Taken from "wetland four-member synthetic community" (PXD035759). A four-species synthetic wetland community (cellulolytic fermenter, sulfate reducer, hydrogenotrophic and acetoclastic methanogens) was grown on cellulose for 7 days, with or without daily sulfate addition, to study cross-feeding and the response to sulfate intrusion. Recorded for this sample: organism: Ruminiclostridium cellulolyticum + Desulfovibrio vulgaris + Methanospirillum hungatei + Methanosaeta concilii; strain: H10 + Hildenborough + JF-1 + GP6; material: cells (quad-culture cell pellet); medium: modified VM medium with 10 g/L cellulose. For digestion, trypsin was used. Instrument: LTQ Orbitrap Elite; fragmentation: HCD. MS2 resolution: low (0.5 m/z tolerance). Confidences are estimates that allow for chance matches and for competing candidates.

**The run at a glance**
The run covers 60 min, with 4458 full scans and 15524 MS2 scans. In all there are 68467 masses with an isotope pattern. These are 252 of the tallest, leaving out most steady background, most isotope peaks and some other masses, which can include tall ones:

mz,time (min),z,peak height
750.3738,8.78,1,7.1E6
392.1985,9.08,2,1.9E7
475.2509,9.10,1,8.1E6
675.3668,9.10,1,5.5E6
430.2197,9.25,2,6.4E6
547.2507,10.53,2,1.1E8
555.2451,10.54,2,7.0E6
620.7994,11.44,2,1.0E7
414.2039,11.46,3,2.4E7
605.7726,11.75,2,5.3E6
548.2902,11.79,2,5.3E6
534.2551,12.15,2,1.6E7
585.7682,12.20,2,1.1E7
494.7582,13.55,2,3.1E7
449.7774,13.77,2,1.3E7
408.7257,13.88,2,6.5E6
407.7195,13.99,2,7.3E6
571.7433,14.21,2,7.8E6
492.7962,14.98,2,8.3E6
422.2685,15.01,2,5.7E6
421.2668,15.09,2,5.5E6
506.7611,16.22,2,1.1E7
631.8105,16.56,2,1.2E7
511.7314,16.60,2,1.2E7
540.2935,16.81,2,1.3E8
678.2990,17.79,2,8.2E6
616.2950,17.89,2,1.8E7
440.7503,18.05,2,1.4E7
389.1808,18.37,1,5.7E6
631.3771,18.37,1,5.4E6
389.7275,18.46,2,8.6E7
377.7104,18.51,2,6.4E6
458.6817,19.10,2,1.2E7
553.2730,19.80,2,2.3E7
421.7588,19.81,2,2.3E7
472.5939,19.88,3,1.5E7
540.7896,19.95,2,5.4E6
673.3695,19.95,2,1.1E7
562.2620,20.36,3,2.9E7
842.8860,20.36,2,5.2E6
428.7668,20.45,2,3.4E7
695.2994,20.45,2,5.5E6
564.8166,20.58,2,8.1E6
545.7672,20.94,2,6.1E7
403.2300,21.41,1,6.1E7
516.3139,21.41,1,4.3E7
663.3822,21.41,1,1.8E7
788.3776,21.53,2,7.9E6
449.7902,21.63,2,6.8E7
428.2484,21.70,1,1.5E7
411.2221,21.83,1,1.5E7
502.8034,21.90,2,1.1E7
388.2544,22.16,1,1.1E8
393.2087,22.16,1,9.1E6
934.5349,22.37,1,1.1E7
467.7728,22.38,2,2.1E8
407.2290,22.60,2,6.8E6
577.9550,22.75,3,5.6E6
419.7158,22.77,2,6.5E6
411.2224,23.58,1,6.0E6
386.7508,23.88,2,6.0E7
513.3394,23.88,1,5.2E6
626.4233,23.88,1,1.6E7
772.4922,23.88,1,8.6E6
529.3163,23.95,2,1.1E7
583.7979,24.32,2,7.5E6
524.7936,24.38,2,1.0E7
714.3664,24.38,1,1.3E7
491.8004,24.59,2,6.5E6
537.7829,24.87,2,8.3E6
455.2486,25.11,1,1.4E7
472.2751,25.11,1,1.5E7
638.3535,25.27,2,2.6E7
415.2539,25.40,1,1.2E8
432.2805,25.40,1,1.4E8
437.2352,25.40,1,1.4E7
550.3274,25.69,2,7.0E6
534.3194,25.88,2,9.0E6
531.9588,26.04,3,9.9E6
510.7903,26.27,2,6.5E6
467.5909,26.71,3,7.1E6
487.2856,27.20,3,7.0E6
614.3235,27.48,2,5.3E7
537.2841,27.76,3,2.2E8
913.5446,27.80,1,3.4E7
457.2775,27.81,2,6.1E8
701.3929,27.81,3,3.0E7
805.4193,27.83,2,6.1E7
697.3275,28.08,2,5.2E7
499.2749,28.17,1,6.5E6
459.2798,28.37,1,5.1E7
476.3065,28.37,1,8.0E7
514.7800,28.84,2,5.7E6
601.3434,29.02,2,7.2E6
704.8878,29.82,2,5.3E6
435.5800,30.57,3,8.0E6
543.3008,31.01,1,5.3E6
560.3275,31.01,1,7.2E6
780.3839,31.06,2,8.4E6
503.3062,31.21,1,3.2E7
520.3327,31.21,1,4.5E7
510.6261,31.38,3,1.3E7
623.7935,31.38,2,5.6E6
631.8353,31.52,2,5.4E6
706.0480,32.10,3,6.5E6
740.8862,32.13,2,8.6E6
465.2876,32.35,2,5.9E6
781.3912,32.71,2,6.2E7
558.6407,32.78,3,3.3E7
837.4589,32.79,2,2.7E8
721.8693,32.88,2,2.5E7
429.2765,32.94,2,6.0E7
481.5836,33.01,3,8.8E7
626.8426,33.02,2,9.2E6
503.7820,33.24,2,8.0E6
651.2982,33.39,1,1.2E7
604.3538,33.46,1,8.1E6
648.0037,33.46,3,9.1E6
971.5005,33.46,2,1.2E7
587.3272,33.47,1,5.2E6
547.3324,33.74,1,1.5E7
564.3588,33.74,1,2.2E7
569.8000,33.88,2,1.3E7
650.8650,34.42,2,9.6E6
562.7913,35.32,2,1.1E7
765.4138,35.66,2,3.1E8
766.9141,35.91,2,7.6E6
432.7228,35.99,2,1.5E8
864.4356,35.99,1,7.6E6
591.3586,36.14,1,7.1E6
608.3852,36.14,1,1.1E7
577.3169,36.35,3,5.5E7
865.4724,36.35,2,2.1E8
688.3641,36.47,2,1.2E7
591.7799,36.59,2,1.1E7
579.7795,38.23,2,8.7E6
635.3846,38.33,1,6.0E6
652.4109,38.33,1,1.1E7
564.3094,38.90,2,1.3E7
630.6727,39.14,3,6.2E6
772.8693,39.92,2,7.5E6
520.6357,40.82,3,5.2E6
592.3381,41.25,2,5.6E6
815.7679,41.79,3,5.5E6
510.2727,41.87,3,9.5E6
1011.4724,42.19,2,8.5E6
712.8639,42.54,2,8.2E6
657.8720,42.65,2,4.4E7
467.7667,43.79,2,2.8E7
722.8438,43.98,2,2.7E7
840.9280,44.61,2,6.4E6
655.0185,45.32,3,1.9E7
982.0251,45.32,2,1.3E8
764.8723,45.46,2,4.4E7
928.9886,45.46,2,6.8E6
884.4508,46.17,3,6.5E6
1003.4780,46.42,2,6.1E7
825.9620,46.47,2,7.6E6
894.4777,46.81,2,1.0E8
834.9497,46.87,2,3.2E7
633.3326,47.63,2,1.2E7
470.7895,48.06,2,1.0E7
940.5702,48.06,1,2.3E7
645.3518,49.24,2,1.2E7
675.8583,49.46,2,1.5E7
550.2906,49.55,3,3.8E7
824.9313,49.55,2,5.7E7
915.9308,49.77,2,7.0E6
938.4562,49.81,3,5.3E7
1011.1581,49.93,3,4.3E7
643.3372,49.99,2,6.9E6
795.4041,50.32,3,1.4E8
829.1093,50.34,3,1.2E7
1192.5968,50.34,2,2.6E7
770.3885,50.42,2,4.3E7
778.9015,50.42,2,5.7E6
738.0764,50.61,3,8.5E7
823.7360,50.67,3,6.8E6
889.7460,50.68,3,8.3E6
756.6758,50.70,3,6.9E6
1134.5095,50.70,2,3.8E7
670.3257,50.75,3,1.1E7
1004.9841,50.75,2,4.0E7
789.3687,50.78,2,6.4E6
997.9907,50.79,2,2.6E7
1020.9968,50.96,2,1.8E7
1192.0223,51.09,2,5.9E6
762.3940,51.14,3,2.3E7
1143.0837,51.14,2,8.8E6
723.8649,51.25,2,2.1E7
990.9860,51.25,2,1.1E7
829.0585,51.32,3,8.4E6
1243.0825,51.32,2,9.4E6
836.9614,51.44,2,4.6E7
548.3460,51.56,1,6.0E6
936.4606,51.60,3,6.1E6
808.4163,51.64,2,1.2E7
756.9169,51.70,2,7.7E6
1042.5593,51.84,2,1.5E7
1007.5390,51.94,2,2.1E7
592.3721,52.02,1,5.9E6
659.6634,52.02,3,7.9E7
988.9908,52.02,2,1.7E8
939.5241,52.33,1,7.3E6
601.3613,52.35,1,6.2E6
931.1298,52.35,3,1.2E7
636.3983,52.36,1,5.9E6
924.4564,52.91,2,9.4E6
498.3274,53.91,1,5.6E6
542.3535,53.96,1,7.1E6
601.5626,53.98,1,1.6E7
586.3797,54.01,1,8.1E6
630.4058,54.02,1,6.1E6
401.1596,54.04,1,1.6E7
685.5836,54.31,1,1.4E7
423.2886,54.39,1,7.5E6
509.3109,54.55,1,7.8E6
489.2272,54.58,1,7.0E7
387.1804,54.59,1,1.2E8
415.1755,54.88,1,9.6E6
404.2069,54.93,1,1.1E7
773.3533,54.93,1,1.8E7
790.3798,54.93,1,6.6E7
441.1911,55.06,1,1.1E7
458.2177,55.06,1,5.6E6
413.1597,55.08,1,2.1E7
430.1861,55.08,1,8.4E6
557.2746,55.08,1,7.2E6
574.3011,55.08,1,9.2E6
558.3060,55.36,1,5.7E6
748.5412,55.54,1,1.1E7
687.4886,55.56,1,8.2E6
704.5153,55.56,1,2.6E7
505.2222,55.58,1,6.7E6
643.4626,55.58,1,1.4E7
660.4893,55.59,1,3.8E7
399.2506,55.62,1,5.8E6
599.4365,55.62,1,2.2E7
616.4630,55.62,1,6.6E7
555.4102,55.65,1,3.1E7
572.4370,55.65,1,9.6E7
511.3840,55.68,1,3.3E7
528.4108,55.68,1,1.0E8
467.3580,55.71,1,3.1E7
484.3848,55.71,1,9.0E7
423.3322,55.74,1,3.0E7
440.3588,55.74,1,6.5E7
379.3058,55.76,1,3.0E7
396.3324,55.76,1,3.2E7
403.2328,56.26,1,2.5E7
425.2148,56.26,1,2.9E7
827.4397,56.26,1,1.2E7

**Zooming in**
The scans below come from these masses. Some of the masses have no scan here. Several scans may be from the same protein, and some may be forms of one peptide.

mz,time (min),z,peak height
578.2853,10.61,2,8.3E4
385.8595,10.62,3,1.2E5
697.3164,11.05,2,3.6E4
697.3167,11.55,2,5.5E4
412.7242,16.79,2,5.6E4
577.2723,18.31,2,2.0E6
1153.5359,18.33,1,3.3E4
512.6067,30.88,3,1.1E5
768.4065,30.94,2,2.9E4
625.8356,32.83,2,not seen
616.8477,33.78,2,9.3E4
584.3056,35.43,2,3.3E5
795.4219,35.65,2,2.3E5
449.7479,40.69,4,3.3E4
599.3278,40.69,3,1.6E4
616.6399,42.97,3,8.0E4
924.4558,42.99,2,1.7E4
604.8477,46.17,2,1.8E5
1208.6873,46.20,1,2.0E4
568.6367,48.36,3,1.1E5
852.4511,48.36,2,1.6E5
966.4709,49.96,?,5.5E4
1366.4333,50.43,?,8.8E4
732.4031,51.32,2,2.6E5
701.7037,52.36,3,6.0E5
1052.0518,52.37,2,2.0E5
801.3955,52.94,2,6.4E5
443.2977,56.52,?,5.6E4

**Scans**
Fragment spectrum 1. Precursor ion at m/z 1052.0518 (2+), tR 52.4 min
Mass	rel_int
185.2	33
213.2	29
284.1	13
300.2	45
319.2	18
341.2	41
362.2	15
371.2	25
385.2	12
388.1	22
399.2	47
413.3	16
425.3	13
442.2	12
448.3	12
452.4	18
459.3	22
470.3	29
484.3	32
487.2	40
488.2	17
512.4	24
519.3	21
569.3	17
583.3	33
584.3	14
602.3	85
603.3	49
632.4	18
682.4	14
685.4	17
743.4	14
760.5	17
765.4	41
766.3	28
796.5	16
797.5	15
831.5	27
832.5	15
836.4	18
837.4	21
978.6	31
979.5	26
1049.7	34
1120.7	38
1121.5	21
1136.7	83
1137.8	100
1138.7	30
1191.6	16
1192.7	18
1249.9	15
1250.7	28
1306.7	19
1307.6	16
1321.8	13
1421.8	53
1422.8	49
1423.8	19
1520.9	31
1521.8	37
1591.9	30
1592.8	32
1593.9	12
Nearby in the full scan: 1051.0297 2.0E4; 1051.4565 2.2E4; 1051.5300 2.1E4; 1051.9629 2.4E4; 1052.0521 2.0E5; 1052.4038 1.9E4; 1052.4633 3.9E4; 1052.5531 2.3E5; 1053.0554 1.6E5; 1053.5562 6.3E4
Best candidate: VLADLAVN[+0.9840]DAAAFAQLAETAK
Conf.: probable
Protein: Large ribosomal subunit protein bL20 (rplT, B8I169)
Ions assigned: a2 at 185.2, b2 at 213.2, b3 at 284.1, y3 at 319.2, a4 at 371.2, b4 at 399.2, y4 at 448.3, b5 at 512.4, y5 at 519.3, b6 at 583.3, b6 isotope at 584.3, y6 at 632.4, b7 at 682.4, y7-NH3 at 743.4, y7 at 760.5, y16(2+) at 796.5, b8 at 797.5, y8 at 831.5, y8 isotope at 832.5, y9 at 978.6, y10 at 1049.7, y11 at 1120.7, y11 isotope at 1121.5, y12 at 1191.6, y13 at 1306.7, y13 isotope at 1307.6, y14 at 1421.8, y14 isotope at 1422.8, y15 at 1520.9, y16 at 1591.9, y16 isotope at 1592.8

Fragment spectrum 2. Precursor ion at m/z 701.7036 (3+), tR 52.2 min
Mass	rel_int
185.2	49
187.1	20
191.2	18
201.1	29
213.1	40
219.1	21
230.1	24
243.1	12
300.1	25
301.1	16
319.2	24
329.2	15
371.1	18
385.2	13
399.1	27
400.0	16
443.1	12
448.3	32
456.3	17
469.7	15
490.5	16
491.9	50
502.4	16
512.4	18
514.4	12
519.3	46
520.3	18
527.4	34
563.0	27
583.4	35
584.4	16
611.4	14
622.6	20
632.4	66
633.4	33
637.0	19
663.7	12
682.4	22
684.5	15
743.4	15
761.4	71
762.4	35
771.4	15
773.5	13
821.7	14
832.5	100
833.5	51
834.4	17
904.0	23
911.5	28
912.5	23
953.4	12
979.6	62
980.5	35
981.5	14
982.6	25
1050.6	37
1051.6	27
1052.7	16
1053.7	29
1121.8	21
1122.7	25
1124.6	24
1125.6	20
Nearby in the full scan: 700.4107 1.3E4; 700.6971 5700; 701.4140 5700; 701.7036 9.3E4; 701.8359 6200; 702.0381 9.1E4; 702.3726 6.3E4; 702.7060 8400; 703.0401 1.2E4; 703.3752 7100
The same neutral mass as scan 1, at another charge and at about the same time. A modification may sit on another residue here, which would move the fragments between the two sites. Shared peaks include scan 1's b2, b5, b6, b7, y3, y4, y5 and y6.
Best candidate: VLADLAVNDAAAFAQ[+0.9840]LAETAK
Conf.: secure
Protein: Large ribosomal subunit protein bL20 (rplT, B8I169)
Ions assigned: a2 at 185.2, y2-NH3 at 201.1, b2 at 213.1, y3 at 319.2, y4 at 448.3, y9(2+) at 490.5, b10(2+) at 491.9, b5 at 512.4, y5 at 519.3, y5 isotope at 520.3, b11(2+) at 527.4, b12(2+) at 563.0, b6 at 583.4, b6 isotope at 584.4, y6 at 632.4, y6 isotope at 633.4, b7 at 682.4, y7-H2O at 743.4, y7 at 761.4, y7 isotope at 762.4, y8 at 832.5, y8 isotope at 833.5, b9 at 911.5, y9 at 979.6, y9 isotope at 980.5, b10 at 982.6, y10 at 1050.6, y10 isotope at 1051.6, b11 at 1053.7, b12 at 1124.6, b12 isotope at 1125.6

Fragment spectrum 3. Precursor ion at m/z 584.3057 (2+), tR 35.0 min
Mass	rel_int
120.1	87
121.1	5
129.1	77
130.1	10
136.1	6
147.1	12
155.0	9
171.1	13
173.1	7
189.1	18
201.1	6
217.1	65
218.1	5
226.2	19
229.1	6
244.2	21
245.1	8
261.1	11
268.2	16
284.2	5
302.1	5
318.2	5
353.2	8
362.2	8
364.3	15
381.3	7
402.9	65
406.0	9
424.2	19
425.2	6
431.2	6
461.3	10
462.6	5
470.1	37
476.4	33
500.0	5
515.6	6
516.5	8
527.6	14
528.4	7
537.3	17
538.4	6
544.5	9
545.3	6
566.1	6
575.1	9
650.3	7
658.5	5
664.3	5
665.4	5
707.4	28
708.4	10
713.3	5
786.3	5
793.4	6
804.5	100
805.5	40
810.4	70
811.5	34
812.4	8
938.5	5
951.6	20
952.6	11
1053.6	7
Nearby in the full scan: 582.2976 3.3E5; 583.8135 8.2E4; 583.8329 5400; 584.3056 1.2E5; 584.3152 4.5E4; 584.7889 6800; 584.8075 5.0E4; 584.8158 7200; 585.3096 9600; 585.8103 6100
Best candidate: TDFPGIIYNK
Conf.: secure
Protein: Cell wall hydrolase/autolysin (Ccel_1350, B8I1A6)
Ions assigned: imm. F at 120.1, y1-H2O at 129.1, imm. Y at 136.1, y1 at 147.1, a2 at 189.1, b2 at 217.1, y2-NH3 at 244.2, y2 at 261.1, b3 at 364.3, y7(2+) at 402.9, y3 at 424.2, y3 isotope at 425.2, b4 at 461.3, y8(2+) at 476.4, y4 at 537.3, y4 isotope at 538.4, y5 at 650.3, y6 at 707.4, y6 isotope at 708.4, y7 at 804.5, y7 isotope at 805.5, y8 at 951.6, y8 isotope at 952.6

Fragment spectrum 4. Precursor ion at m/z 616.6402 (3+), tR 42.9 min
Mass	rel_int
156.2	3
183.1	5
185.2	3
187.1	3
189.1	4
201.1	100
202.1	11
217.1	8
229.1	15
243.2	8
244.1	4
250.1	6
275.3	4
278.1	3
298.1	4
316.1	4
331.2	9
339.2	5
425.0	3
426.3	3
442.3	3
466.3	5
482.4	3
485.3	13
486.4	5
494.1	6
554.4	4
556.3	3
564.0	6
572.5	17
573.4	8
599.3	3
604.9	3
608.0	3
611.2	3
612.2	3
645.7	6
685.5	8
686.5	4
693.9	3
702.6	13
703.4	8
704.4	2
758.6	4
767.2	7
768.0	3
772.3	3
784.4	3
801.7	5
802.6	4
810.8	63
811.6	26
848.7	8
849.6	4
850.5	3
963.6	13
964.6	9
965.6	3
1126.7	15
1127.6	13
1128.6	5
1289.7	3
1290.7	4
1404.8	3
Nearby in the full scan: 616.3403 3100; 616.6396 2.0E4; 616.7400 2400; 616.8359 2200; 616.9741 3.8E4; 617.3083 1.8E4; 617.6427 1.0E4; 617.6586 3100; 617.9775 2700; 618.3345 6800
Best candidate: DLSENYYDYISPLKK
Conf.: secure
Protein: Chorismate lyase (Ccel_3260, B8I0Z3)
Ions assigned: a2 at 201.1, b2 at 229.1, y2 at 275.3, b3-H2O at 298.1, y8(2+) at 482.4, y4 at 485.3, y4 isotope at 486.4, y5-H2O at 554.4, y9(2+) at 564.0, y5 at 572.5, y5 isotope at 573.4, y6 at 685.5, y6 isotope at 686.5, y11(2+) at 702.6, y13(2+) at 810.8, y7 at 848.7, y7 isotope at 849.6, y8 at 963.6, y8 isotope at 964.6, y9 at 1126.7, y9 isotope at 1127.6, y10 at 1289.7

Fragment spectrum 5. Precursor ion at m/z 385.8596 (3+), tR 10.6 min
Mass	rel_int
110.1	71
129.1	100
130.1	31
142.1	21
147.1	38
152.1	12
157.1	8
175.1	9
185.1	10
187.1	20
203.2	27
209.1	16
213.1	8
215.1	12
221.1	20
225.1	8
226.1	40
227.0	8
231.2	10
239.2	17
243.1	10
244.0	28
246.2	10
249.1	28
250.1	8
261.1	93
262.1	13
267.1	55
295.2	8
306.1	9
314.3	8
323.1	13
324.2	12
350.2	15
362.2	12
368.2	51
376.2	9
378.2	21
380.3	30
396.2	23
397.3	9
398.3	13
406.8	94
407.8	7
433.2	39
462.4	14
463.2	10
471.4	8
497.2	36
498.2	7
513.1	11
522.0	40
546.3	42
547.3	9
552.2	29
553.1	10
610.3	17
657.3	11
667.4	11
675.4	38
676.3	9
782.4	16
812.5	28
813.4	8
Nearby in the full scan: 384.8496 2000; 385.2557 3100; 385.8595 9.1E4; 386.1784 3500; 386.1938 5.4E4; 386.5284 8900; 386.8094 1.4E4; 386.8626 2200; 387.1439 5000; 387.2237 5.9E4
Best candidate: LTEHEIGDNK
Conf.: secure
Protein: ATP synthase gamma chain (atpG, B8I578)
Ions assigned: imm. H at 110.1, y1-H2O at 129.1, y1 at 147.1, a2 at 187.1, b2 at 215.1, y2-H2O at 243.1, y2 at 261.1, b6(2+) at 362.2, y3 at 376.2, y7(2+) at 406.8, y4 at 433.2, y8(2+) at 471.4, y9(2+) at 522.0, y5 at 546.3, y5 isotope at 547.3, b5 at 610.3, y6 at 675.4, y6 isotope at 676.3, y7 at 812.5, y7 isotope at 813.4

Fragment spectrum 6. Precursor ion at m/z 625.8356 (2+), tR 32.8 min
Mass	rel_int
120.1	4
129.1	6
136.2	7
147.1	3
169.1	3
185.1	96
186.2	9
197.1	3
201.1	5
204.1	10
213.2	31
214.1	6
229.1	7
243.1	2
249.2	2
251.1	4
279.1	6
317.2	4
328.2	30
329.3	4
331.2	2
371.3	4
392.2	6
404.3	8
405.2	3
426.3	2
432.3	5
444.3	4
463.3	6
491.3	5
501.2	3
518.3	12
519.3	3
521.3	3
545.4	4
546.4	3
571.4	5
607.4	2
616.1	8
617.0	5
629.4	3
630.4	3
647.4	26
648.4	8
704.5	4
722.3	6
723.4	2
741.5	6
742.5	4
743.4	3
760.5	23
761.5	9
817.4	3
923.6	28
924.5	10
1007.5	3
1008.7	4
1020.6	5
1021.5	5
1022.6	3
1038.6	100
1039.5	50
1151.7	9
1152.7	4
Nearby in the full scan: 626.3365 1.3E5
Best candidate: VIDYIENSIGK
Conf.: secure
Protein: Xylose isomerase domain protein TIM barrel (Ccel_1925, B8I3D0)
Ions assigned: y1-H2O at 129.1, imm. Y at 136.2, y1 at 147.1, a2 at 185.1, y2 at 204.1, b2 at 213.2, y3 at 317.2, b3 at 328.2, y4 at 404.3, y4 isotope at 405.2, a4 at 463.3, b4 at 491.3, y5-NH3 at 501.2, y5 at 518.3, y5 isotope at 519.3, y6-H2O at 629.4, y6 at 647.4, y6 isotope at 648.4, y7 at 760.5, y7 isotope at 761.5, y8 at 923.6, y8 isotope at 924.5, y9-H2O at 1020.6, y9-NH3 at 1021.5, y9-NH3 isotope at 1022.6, y9 at 1038.6, y9 isotope at 1039.5, y10 at 1151.7, y10 isotope at 1152.7

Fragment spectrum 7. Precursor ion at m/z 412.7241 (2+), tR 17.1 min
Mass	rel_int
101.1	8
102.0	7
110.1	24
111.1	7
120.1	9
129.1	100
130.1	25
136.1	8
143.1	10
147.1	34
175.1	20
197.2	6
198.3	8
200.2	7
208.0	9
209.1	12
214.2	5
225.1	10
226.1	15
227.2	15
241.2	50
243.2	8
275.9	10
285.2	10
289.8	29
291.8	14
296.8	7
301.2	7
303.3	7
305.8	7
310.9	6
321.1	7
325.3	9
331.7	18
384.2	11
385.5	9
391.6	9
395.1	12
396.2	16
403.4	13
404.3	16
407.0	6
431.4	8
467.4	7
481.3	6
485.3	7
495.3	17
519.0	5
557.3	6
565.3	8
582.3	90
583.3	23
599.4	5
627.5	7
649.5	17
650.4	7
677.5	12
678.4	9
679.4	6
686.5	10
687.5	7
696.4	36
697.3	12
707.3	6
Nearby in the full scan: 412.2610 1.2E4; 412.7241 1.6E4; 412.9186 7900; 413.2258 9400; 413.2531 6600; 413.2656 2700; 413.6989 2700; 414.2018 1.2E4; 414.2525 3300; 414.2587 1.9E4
Best candidate: unknown

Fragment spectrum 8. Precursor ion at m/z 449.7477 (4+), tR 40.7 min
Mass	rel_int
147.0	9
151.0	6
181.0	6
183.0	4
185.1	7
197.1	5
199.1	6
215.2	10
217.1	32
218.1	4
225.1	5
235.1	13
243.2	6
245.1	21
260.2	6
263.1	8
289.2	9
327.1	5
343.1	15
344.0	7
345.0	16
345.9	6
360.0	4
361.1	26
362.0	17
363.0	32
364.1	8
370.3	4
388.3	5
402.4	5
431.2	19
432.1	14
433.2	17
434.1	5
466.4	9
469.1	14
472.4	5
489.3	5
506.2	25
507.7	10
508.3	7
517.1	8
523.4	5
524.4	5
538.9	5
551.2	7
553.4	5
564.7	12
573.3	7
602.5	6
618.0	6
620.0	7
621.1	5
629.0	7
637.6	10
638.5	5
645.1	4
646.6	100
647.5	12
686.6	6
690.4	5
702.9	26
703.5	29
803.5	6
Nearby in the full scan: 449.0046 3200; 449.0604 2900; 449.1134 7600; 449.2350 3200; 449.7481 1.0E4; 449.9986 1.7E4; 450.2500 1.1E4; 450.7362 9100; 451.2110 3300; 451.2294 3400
Best candidate: FDEIGLRPEHIQTLK
Conf.: secure
Protein: Phenylacetate-coenzyme A ligase (Ccel_1756, B8I2W4)
Ions assigned: y1 at 147.0, a2 at 235.1, y2-NH3 at 243.2, b2-H2O or y4(2+) at 245.1, y2 at 260.2, b2 at 263.1, y3 at 361.1, y12(3+) at 469.1, y4 at 489.3, y5 at 602.5, y10(2+) at 618.0, y11(2+) at 646.6, y12(2+) at 702.9

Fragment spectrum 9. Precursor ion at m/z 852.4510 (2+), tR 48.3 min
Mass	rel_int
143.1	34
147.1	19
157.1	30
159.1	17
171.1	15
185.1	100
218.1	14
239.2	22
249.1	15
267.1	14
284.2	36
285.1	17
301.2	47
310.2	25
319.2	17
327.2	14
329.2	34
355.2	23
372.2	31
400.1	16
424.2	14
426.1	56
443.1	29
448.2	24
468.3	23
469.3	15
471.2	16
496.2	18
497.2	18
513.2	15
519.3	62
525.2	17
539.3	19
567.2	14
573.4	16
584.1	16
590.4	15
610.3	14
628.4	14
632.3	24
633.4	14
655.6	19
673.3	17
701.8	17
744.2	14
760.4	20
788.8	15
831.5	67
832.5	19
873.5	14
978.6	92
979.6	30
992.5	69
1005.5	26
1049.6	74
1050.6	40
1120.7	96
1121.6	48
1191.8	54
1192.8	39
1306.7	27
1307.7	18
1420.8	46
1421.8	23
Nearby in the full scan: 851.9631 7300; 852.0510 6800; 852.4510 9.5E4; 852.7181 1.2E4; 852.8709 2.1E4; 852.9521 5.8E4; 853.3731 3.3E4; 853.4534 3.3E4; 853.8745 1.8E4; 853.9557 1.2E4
Against scan 2, this peptide measures about 399.20 Da lighter. Shared peaks include that scan's y3, y4, y5 and y6.
Best candidate: LAVNDAAAFAQLAETAK
Conf.: secure
Protein: Large ribosomal subunit protein bL20 (rplT, B8I169)
Ions assigned: y1 at 147.1, a2 at 157.1, b2 at 185.1, y2 at 218.1, b3 at 284.2, y3 at 319.2, y4 at 448.2, b5-NH3 at 496.2, b5 at 513.2, y5 at 519.3, b6-NH3 at 567.2, y6 at 632.3, b7 at 655.6, y7 at 760.4, y8 at 831.5, y8 isotope at 832.5, b9 at 873.5, y9 at 978.6, y9 isotope at 979.6, y10 at 1049.6, y10 isotope at 1050.6, y11 at 1120.7, y11 isotope at 1121.6, y12 at 1191.8, y12 isotope at 1192.8, y13 at 1306.7, y13 isotope at 1307.7, y14 at 1420.8, y14 isotope at 1421.8

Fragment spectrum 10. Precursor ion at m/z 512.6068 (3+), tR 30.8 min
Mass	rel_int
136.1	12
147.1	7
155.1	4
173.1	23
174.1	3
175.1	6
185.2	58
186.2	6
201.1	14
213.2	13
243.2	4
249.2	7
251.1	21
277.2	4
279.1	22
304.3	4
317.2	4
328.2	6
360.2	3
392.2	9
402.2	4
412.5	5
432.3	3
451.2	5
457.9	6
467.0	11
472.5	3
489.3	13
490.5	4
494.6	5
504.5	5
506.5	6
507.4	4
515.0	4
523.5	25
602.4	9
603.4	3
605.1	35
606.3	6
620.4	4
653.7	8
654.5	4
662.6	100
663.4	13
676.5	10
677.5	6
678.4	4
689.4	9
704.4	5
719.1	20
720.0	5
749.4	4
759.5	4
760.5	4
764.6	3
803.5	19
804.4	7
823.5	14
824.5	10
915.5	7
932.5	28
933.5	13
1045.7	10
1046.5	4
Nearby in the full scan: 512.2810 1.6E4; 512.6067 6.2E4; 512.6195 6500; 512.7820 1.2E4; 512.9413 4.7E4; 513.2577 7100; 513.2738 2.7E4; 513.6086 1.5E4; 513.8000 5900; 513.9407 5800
Compared with scan 6, the neutral mass is about 285.14 Da heavier. Shared peaks include scan 6's b2 and b3. Shifted by that mass: that scan's y1 to 432.3 (y3 here), y2 to 489.3 (y4 here), y3 to 602.4 (y5 here), y4 to 689.4 (y6 here), y5 to 803.5 (y7 here).
Best candidate: VIDYIENSIGKER
Conf.: secure
Protein: Xylose isomerase domain protein TIM barrel (Ccel_1925, B8I3D0)
Ions assigned: imm. Y at 136.1, y1 at 175.1, a2 at 185.2, b2 at 213.2, y2 at 304.3, b3 at 328.2, y7(2+) at 402.2, y3 at 432.3, y8(2+) at 467.0, y4 at 489.3, y4 isotope at 490.5, y9(2+) at 523.5, y5 at 602.4, y5 isotope at 603.4, y10(2+) at 605.1, y11(2+) at 662.6, y6 at 689.4, y12(2+) at 719.1, y7 at 803.5, y7 isotope at 804.4, y8-NH3 at 915.5, y8 at 932.5, y8 isotope at 933.5, y9 at 1045.7, y9 isotope at 1046.5

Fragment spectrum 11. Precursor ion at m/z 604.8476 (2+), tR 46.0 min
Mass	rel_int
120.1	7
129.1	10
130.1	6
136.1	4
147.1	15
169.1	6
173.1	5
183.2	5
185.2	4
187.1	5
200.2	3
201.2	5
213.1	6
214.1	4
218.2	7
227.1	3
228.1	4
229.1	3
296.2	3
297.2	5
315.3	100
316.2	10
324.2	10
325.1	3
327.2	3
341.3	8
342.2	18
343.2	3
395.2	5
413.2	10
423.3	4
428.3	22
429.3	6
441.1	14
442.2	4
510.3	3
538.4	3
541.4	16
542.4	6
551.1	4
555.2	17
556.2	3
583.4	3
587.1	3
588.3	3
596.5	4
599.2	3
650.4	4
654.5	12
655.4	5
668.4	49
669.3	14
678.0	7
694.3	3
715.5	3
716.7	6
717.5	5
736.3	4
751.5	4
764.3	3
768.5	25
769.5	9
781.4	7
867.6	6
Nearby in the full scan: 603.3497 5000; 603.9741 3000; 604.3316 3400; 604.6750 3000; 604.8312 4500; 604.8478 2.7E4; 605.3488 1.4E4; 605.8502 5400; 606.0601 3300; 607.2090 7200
Best candidate: [-17.0265]-QTEVNLLIPAK
Conf.: secure
Protein: Cell wall hydrolase/autolysin (Ccel_1350, B8I1A6)
Ions assigned: y1-H2O at 129.1, y1 at 147.1, a2 at 185.2, y2-H2O at 200.2, y2-NH3 at 201.2, b2 at 213.1, y2 at 218.2, y3-H2O at 297.2, y3 at 315.3, b3-H2O at 324.2, b3 at 342.2, a4 at 413.2, y4 at 428.3, y4 isotope at 429.3, b4 at 441.1, b4 isotope at 442.2, y5 at 541.4, y5 isotope at 542.4, b5 at 555.2, b5 isotope at 556.2, b6-H2O at 650.4, y6 at 654.5, y6 isotope at 655.4, b6 at 668.4, b6 isotope at 669.3, y7-NH3 at 751.5, b7-NH3 at 764.3, y7 at 768.5, y7 isotope at 769.5, b7 at 781.4, y8 at 867.6

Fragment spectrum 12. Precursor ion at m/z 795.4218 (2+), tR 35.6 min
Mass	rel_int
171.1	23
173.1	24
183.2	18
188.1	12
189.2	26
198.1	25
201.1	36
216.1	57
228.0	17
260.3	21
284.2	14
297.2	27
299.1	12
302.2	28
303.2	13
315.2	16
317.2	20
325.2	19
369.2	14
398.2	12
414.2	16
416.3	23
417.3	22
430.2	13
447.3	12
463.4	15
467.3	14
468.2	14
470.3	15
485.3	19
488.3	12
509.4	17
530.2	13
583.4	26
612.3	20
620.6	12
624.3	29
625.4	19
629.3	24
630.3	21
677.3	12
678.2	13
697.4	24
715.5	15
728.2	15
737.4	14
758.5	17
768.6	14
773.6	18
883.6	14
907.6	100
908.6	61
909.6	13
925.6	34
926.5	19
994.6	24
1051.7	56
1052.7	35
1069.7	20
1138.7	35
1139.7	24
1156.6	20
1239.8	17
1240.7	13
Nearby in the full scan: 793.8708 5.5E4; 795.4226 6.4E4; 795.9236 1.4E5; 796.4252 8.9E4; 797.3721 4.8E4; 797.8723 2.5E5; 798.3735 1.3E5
Best candidate: no peptide assigned

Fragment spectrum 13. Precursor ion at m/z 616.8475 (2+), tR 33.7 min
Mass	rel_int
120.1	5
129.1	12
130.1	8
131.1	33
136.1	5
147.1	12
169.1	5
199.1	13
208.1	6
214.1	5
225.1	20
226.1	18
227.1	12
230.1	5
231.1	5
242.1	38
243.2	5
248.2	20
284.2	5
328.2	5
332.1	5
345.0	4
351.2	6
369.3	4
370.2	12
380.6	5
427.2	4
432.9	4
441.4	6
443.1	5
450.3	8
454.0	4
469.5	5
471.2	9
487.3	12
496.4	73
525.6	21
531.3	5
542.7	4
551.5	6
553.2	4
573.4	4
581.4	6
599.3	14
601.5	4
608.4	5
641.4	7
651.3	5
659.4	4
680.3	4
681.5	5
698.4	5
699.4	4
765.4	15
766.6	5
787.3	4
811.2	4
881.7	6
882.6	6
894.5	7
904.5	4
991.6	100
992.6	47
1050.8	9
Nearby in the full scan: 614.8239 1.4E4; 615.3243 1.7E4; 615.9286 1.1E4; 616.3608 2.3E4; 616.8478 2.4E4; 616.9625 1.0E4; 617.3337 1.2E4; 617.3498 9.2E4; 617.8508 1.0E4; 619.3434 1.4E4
Best candidate: LQPETTLVGFK
Conf.: probable
Protein: DNA/pantothenate metabolism flavoprotein domain protein (Ccel_3187, B8I0F1)
Ions assigned: imm. F at 120.1, y1-H2O at 129.1, y1 at 147.1, a2 at 214.1, b2-NH3 at 225.1, b2 at 242.1, y3 at 351.2, y4 or b4-H2O at 450.3, y9-H2O(2+) at 487.3, y9(2+) at 496.4, y7 at 765.4, y7 isotope at 766.6, y8 at 894.5, y9 at 991.6, y9 isotope at 992.6

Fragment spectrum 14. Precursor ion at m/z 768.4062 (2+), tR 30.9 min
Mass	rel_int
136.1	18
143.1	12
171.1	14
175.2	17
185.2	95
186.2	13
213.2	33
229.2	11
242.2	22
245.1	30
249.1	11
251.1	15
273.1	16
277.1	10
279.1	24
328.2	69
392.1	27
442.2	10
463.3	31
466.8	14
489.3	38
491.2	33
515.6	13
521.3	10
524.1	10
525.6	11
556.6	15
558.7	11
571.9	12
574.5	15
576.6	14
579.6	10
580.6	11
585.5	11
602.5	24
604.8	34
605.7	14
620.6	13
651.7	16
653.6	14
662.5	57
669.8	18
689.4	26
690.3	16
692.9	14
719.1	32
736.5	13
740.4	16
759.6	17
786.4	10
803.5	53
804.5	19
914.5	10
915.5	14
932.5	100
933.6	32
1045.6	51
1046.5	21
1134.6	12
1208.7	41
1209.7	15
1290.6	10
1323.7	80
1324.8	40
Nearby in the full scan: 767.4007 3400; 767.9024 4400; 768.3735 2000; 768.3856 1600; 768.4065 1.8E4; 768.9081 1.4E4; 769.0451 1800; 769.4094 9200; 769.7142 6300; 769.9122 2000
The same neutral mass as scan 10, in a different charge state and at about the same time. Shared peaks include that scan's y6, y7, y8, y8(2+), y9, y10(2+), y11(2+) and y12(2+).
Best candidate: VIDYIENSIGKER
Conf.: secure
Protein: Xylose isomerase domain protein TIM barrel (Ccel_1925, B8I3D0)
Ions assigned: imm. Y at 136.1, y1 at 175.2, a2 at 185.2, b2 at 213.2, b3 at 328.2, a4 at 463.3, y8(2+) at 466.8, y4 at 489.3, b4 at 491.2, y5 at 602.5, y10(2+) at 604.8, y11(2+) at 662.5, y6 at 689.4, y12(2+) at 719.1, parent-H2O(2+) at 759.6, y7-NH3 at 786.4, y7 at 803.5, y7 isotope at 804.5, y8-H2O at 914.5, y8-NH3 at 915.5, y8 at 932.5, y8 isotope at 933.6, y9 at 1045.6, y9 isotope at 1046.5, y10 at 1208.7, y10 isotope at 1209.7, y11 at 1323.7, y11 isotope at 1324.8

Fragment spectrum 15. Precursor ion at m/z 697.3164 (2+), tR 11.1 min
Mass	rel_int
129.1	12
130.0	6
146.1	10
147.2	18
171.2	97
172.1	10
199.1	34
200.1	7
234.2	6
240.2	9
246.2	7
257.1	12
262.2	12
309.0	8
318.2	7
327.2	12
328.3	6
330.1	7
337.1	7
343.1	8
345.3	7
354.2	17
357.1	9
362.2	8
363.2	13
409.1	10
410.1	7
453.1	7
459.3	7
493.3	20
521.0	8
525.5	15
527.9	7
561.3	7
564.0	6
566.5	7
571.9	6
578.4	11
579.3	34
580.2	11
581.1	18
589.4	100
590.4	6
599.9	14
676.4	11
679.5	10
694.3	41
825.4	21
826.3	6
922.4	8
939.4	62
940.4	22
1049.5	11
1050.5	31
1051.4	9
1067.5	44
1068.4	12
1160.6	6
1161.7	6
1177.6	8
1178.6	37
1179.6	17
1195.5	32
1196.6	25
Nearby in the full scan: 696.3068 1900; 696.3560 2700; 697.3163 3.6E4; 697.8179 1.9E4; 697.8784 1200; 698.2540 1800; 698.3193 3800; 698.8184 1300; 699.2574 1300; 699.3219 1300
Best candidate: VVQQNMDSETN[+0.9840]K
Conf.: secure
Protein: ATP synthase subunit b (atpF, B8I575)
Ions assigned: y1-H2O at 129.1, y1 at 147.2, a2 at 171.2, b2 at 199.1, y2 at 262.2, b3 at 327.2, y3-H2O at 345.3, y3 at 363.2, y5-H2O at 561.3, y5 at 579.3, y5 isotope at 580.2, y10-H2O(2+) at 589.4, y6-H2O at 676.4, y6 at 694.3, y7 at 825.4, y7 isotope at 826.3, y8-NH3 at 922.4, y8 at 939.4, y8 isotope at 940.4, y9-H2O at 1049.5, y9 at 1067.5, y9 isotope at 1068.4, y10 at 1195.5, y10 isotope at 1196.6

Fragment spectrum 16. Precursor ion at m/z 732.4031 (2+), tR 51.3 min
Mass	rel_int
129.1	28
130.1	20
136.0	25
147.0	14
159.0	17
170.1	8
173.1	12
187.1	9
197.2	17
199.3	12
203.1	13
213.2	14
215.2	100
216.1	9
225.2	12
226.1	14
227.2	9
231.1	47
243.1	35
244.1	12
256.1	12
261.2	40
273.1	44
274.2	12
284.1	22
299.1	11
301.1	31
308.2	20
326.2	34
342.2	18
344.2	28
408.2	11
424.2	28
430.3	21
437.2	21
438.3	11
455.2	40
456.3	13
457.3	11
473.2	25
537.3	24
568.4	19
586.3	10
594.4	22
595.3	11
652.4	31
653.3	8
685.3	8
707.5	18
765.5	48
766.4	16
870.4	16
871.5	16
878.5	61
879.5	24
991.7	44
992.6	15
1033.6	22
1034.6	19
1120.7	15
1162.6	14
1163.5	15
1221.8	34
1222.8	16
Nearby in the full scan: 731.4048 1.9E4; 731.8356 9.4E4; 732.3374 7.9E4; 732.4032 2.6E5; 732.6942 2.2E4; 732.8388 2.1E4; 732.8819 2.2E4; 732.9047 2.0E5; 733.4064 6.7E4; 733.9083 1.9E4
Best candidate: EITEIILDLYNK
Conf.: secure
Protein: ATP synthase gamma chain (atpG, B8I578)
Ions assigned: y1-H2O at 129.1, imm. Y at 136.0, y1 at 147.0, a2 at 215.2, b2-H2O at 225.2, b2 at 243.1, y2 at 261.2, b3-H2O at 326.2, b3 at 344.2, y3 at 424.2, b4-H2O at 455.2, b4-H2O isotope at 456.3, b4 at 473.2, y4 at 537.3, b5-H2O at 568.4, b5 at 586.3, y5 at 652.4, y5 isotope at 653.3, y6 at 765.5, y6 isotope at 766.4, y7 at 878.5, y7 isotope at 879.5, y8 at 991.7, y8 isotope at 992.6, y9 at 1120.7, y10 at 1221.8, y10 isotope at 1222.8

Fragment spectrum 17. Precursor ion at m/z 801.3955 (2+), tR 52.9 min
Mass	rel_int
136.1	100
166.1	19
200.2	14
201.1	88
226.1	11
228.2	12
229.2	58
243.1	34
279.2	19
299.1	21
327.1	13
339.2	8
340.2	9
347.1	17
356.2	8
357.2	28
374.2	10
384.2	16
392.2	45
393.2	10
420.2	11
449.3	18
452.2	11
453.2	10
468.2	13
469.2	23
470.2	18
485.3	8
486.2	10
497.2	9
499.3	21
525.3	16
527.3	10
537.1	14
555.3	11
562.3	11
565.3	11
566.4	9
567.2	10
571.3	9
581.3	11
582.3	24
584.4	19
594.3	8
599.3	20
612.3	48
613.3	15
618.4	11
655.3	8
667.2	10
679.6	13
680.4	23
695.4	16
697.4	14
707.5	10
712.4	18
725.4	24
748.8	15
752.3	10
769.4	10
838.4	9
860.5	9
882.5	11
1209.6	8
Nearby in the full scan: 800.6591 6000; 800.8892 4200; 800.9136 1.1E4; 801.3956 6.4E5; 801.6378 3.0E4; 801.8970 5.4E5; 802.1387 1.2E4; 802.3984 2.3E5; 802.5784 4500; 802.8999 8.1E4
Best candidate: DIYYGILENQNLF
Conf.: secure
Protein: Xylose isomerase domain protein TIM barrel (Ccel_1925, B8I3D0)
Ions assigned: imm. Y at 136.1, y1 at 166.1, a2 at 201.1, b2 at 229.2, y2 at 279.2, b3-H2O at 374.2, b3 at 392.2, y3 at 393.2, a4 at 527.3, b4 at 555.3, a5 at 584.4, b5-H2O at 594.3, b5 at 612.3, b5 isotope at 613.3, y5-NH3 at 618.4, a6 at 697.4, b6 at 725.4, b7 at 838.4, y7-NH3 at 860.5, b10 at 1209.6

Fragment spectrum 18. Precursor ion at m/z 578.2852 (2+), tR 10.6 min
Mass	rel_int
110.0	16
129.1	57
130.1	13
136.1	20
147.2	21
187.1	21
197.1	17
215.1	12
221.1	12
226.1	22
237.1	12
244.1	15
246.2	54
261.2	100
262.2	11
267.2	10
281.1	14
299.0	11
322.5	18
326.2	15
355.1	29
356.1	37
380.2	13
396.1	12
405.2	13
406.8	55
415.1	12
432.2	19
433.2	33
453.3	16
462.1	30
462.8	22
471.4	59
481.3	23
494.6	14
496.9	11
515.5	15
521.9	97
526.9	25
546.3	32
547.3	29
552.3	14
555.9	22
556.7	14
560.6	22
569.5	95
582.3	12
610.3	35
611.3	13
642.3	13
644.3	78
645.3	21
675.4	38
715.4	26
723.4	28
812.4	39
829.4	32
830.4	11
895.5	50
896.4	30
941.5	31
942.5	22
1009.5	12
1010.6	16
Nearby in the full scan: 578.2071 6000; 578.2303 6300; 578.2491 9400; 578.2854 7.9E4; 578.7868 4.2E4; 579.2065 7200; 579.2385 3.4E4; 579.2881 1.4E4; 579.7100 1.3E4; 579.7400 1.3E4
The same neutral mass as scan 5, at another charge and at about the same time. Shared peaks include scan 5's y2, y4, y5, y6, y7, y7(2+), y8(2+) and y9(2+).
Best candidate: LTEHEIGDNK
Conf.: secure
Protein: ATP synthase gamma chain (atpG, B8I578)
Ions assigned: imm. H at 110.0, y1-H2O at 129.1, y1 at 147.2, a2 at 187.1, b2-H2O at 197.1, b2 at 215.1, y2-NH3 at 244.1, y2 at 261.2, b3-H2O at 326.2, y7(2+) at 406.8, y4 at 433.2, a4 at 453.3, y8(2+) at 471.4, b4 at 481.3, y9(2+) at 521.9, y5 at 546.3, parent-H2O(2+) at 569.5, a5 at 582.3, b5 at 610.3, b5 isotope at 611.3, y6 at 675.4, b6 at 723.4, y7 at 812.4, b8 at 895.5, b8 isotope at 896.4, y8 at 941.5, y8 isotope at 942.5, b9 at 1009.5

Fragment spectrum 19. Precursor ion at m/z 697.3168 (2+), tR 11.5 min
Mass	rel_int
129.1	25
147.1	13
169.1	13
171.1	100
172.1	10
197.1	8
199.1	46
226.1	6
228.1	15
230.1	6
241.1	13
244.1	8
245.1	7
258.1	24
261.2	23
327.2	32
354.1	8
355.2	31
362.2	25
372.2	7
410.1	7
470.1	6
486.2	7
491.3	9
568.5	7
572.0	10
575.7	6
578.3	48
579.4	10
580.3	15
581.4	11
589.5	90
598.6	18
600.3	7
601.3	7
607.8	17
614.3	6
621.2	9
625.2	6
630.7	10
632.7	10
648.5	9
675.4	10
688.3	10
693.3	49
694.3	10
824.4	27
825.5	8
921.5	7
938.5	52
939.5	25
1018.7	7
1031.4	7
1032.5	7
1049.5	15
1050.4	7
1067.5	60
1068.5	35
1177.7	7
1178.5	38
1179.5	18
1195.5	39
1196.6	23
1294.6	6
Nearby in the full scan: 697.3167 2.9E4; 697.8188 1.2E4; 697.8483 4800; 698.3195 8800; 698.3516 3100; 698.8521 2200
The same precursor as scan 15 and at about the same time. A modification may sit on another residue here, which would move the fragments between the two sites. Recurring here: that scan's b2, b3, y1, y9 and y10.
Best candidate: VVQQN[+0.9840]MDSETNK
Conf.: uncertain
Other possibilities: VVQQ[+0.9840]NMDSETNK, uncertain
These differ only in where the modification sits.
Protein: ATP synthase subunit b (atpF, B8I575)
Ions assigned (best match): y1-H2O at 129.1, y1 at 147.1, a2 at 171.1, b2 at 199.1, y2-NH3 at 244.1, y2 at 261.2, b3 at 327.2, y3 at 362.2, y8(2+) at 470.1, y4 at 491.3, y5 at 578.3, y5 isotope at 579.4, y10-H2O(2+) at 589.5, y10(2+) at 598.6, y6-H2O at 675.4, parent-H2O(2+) at 688.3, y6 at 693.3, y6 isotope at 694.3, y7 at 824.4, y7 isotope at 825.5, y8-H2O at 921.5, b9 at 1032.5, y9-H2O at 1049.5, y9 at 1067.5, y9 isotope at 1068.5, y10-H2O at 1177.7, y10-NH3 at 1178.5, y10-NH3 isotope at 1179.5, y10 at 1195.5, y10 isotope at 1196.6, y11 at 1294.6

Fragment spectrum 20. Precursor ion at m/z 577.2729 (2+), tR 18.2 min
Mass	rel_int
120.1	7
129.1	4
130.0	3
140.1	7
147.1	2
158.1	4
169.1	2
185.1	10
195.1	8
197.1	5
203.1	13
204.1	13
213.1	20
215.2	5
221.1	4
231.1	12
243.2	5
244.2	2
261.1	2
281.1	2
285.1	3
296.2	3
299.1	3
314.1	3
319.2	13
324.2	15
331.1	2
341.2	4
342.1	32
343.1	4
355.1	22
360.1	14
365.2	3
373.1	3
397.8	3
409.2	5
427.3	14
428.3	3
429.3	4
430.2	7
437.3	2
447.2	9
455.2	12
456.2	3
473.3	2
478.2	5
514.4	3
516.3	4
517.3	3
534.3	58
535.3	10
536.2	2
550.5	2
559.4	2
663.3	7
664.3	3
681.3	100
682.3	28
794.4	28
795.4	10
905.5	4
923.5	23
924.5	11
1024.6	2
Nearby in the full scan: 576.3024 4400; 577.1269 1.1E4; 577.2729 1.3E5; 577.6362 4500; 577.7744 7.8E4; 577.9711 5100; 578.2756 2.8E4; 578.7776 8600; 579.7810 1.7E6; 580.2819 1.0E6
Best candidate: ETEIFSQDGK
Conf.: secure
Protein: Copper amine oxidase domain protein (Ccel_0901, B8I8P0)
Ions assigned: imm. F at 120.1, y1-H2O at 129.1, y1 at 147.1, a2 at 203.1, y2 at 204.1, b2-H2O at 213.1, b2 at 231.1, y3 at 319.2, y6(2+) at 341.2, b3-H2O at 342.1, b3 at 360.1, y7(2+) at 397.8, y4-H2O at 429.3, y4-NH3 at 430.2, y4 at 447.2, b4-H2O at 455.2, b4 at 473.3, y5-H2O at 516.3, y5 at 534.3, y5 isotope at 535.3, y6-H2O at 663.3, y6 at 681.3, y6 isotope at 682.3, y7 at 794.4, y7 isotope at 795.4, y8-H2O at 905.5, y8 at 923.5, y8 isotope at 924.5, y9 at 1024.6

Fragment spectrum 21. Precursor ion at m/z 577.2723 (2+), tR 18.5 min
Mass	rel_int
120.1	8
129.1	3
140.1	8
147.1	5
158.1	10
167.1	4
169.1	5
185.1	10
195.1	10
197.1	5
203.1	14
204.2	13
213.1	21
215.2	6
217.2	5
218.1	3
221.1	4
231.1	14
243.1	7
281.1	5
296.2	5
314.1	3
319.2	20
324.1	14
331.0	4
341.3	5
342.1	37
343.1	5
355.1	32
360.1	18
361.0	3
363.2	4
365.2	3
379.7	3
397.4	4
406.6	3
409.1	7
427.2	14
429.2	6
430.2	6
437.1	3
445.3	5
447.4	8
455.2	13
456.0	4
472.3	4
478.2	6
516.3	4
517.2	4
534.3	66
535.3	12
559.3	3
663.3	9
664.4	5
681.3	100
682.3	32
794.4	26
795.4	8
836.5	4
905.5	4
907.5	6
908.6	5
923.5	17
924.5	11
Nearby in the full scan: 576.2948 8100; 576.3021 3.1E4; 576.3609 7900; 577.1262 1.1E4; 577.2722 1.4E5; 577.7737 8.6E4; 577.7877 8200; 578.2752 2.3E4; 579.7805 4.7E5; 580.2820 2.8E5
The same precursor as scan 20 and at about the same time. The peaks in common include that scan's y1, y2, y3, y4, y5, y6, y7 and y8.
Best candidate: ETEIFSQDGK
Conf.: secure
Protein: Copper amine oxidase domain protein (Ccel_0901, B8I8P0)
Ions assigned: imm. F at 120.1, y1-H2O at 129.1, y1 at 147.1, a2 at 203.1, y2 at 204.2, b2-H2O at 213.1, b2 at 231.1, y3 at 319.2, b3-H2O at 342.1, b3 at 360.1, b3 isotope at 361.0, y4-H2O at 429.2, y4-NH3 at 430.2, a4 at 445.3, y4 at 447.4, b4-H2O at 455.2, b4-H2O isotope at 456.0, y5-H2O at 516.3, y5-NH3 at 517.2, y5 at 534.3, y5 isotope at 535.3, y6-H2O at 663.3, y6 at 681.3, y6 isotope at 682.3, y7 at 794.4, y7 isotope at 795.4, y8-H2O at 905.5, y8 at 923.5, y8 isotope at 924.5

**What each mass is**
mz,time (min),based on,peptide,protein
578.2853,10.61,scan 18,LTEHEIGDNK,atpG
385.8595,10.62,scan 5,LTEHEIGDNK,atpG
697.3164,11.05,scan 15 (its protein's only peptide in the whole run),VVQQNMDSETN[+0.9840]K,atpF (rests on one peptide)
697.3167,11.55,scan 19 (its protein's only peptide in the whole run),VVQQN[+0.9840]MDSETNK (site uncertain),atpF (rests on one peptide)
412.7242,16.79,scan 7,no label,-
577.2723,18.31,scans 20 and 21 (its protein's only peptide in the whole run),ETEIFSQDGK,Copper amine oxidase domain protein (B8I8P0) (rests on one peptide)
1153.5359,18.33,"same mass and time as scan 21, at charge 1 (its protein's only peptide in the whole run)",ETEIFSQDGK,Copper amine oxidase domain protein (B8I8P0) (rests on one peptide)
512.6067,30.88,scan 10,VIDYIENSIGKER,Xylose isomerase domain protein TIM barrel (B8I3D0)
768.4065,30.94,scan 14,VIDYIENSIGKER,Xylose isomerase domain protein TIM barrel (B8I3D0)
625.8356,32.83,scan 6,VIDYIENSIGK,Xylose isomerase domain protein TIM barrel (B8I3D0)
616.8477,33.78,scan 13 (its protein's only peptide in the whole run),LQPETTLVGFK,DNA/pantothenate metabolism flavoprotein domain protein (B8I0F1) (rests on one peptide)
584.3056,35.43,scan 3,TDFPGIIYNK,Cell wall hydrolase/autolysin (B8I1A6)
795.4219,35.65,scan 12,no label,-
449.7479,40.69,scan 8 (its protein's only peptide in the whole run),FDEIGLRPEHIQTLK,Phenylacetate-coenzyme A ligase (B8I2W4) (rests on one peptide)
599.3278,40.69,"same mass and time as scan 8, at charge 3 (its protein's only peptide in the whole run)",FDEIGLRPEHIQTLK,Phenylacetate-coenzyme A ligase (B8I2W4) (rests on one peptide)
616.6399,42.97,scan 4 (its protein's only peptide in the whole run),DLSENYYDYISPLKK,Chorismate lyase (B8I0Z3) (rests on one peptide)
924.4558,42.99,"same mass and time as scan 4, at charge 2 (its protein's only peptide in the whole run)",DLSENYYDYISPLKK,Chorismate lyase (B8I0Z3) (rests on one peptide)
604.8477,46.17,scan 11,[-17.0265]-QTEVNLLIPAK,Cell wall hydrolase/autolysin (B8I1A6)
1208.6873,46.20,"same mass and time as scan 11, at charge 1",[-17.0265]-QTEVNLLIPAK,Cell wall hydrolase/autolysin (B8I1A6)
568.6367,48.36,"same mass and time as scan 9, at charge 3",LAVNDAAAFAQLAETAK,rplT
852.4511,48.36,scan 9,LAVNDAAAFAQLAETAK,rplT
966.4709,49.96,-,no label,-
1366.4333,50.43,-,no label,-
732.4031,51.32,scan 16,EITEIILDLYNK,atpG
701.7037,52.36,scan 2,VLADLAVNDAAAFAQ[+0.9840]LAETAK,rplT
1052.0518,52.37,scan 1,VLADLAVN[+0.9840]DAAAFAQLAETAK,rplT
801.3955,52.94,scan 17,DIYYGILENQNLF,Xylose isomerase domain protein TIM barrel (B8I3D0)
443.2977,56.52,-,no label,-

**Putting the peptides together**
- Scans 1, 2 and 9: 2 peptides of Large ribosomal subunit protein bL20 (rplT, B8I169). These scans cover residues 94-114 of its 117 residues.
- Scans 3 and 11: 2 peptides of Cell wall hydrolase/autolysin (Ccel_1350, B8I1A6). These scans cover residues 60-69 and 304-314 of its 529 residues.
- Scans 5, 16 and 18: 2 peptides of ATP synthase gamma chain (atpG, B8I578). These scans cover residues 102-111 and 152-163 of its 294 residues.
- Scans 6, 10, 14 and 17: 3 peptides of Xylose isomerase domain protein TIM barrel (Ccel_1925, B8I3D0). These scans cover residues 198-210 and 276-288 of its 288 residues.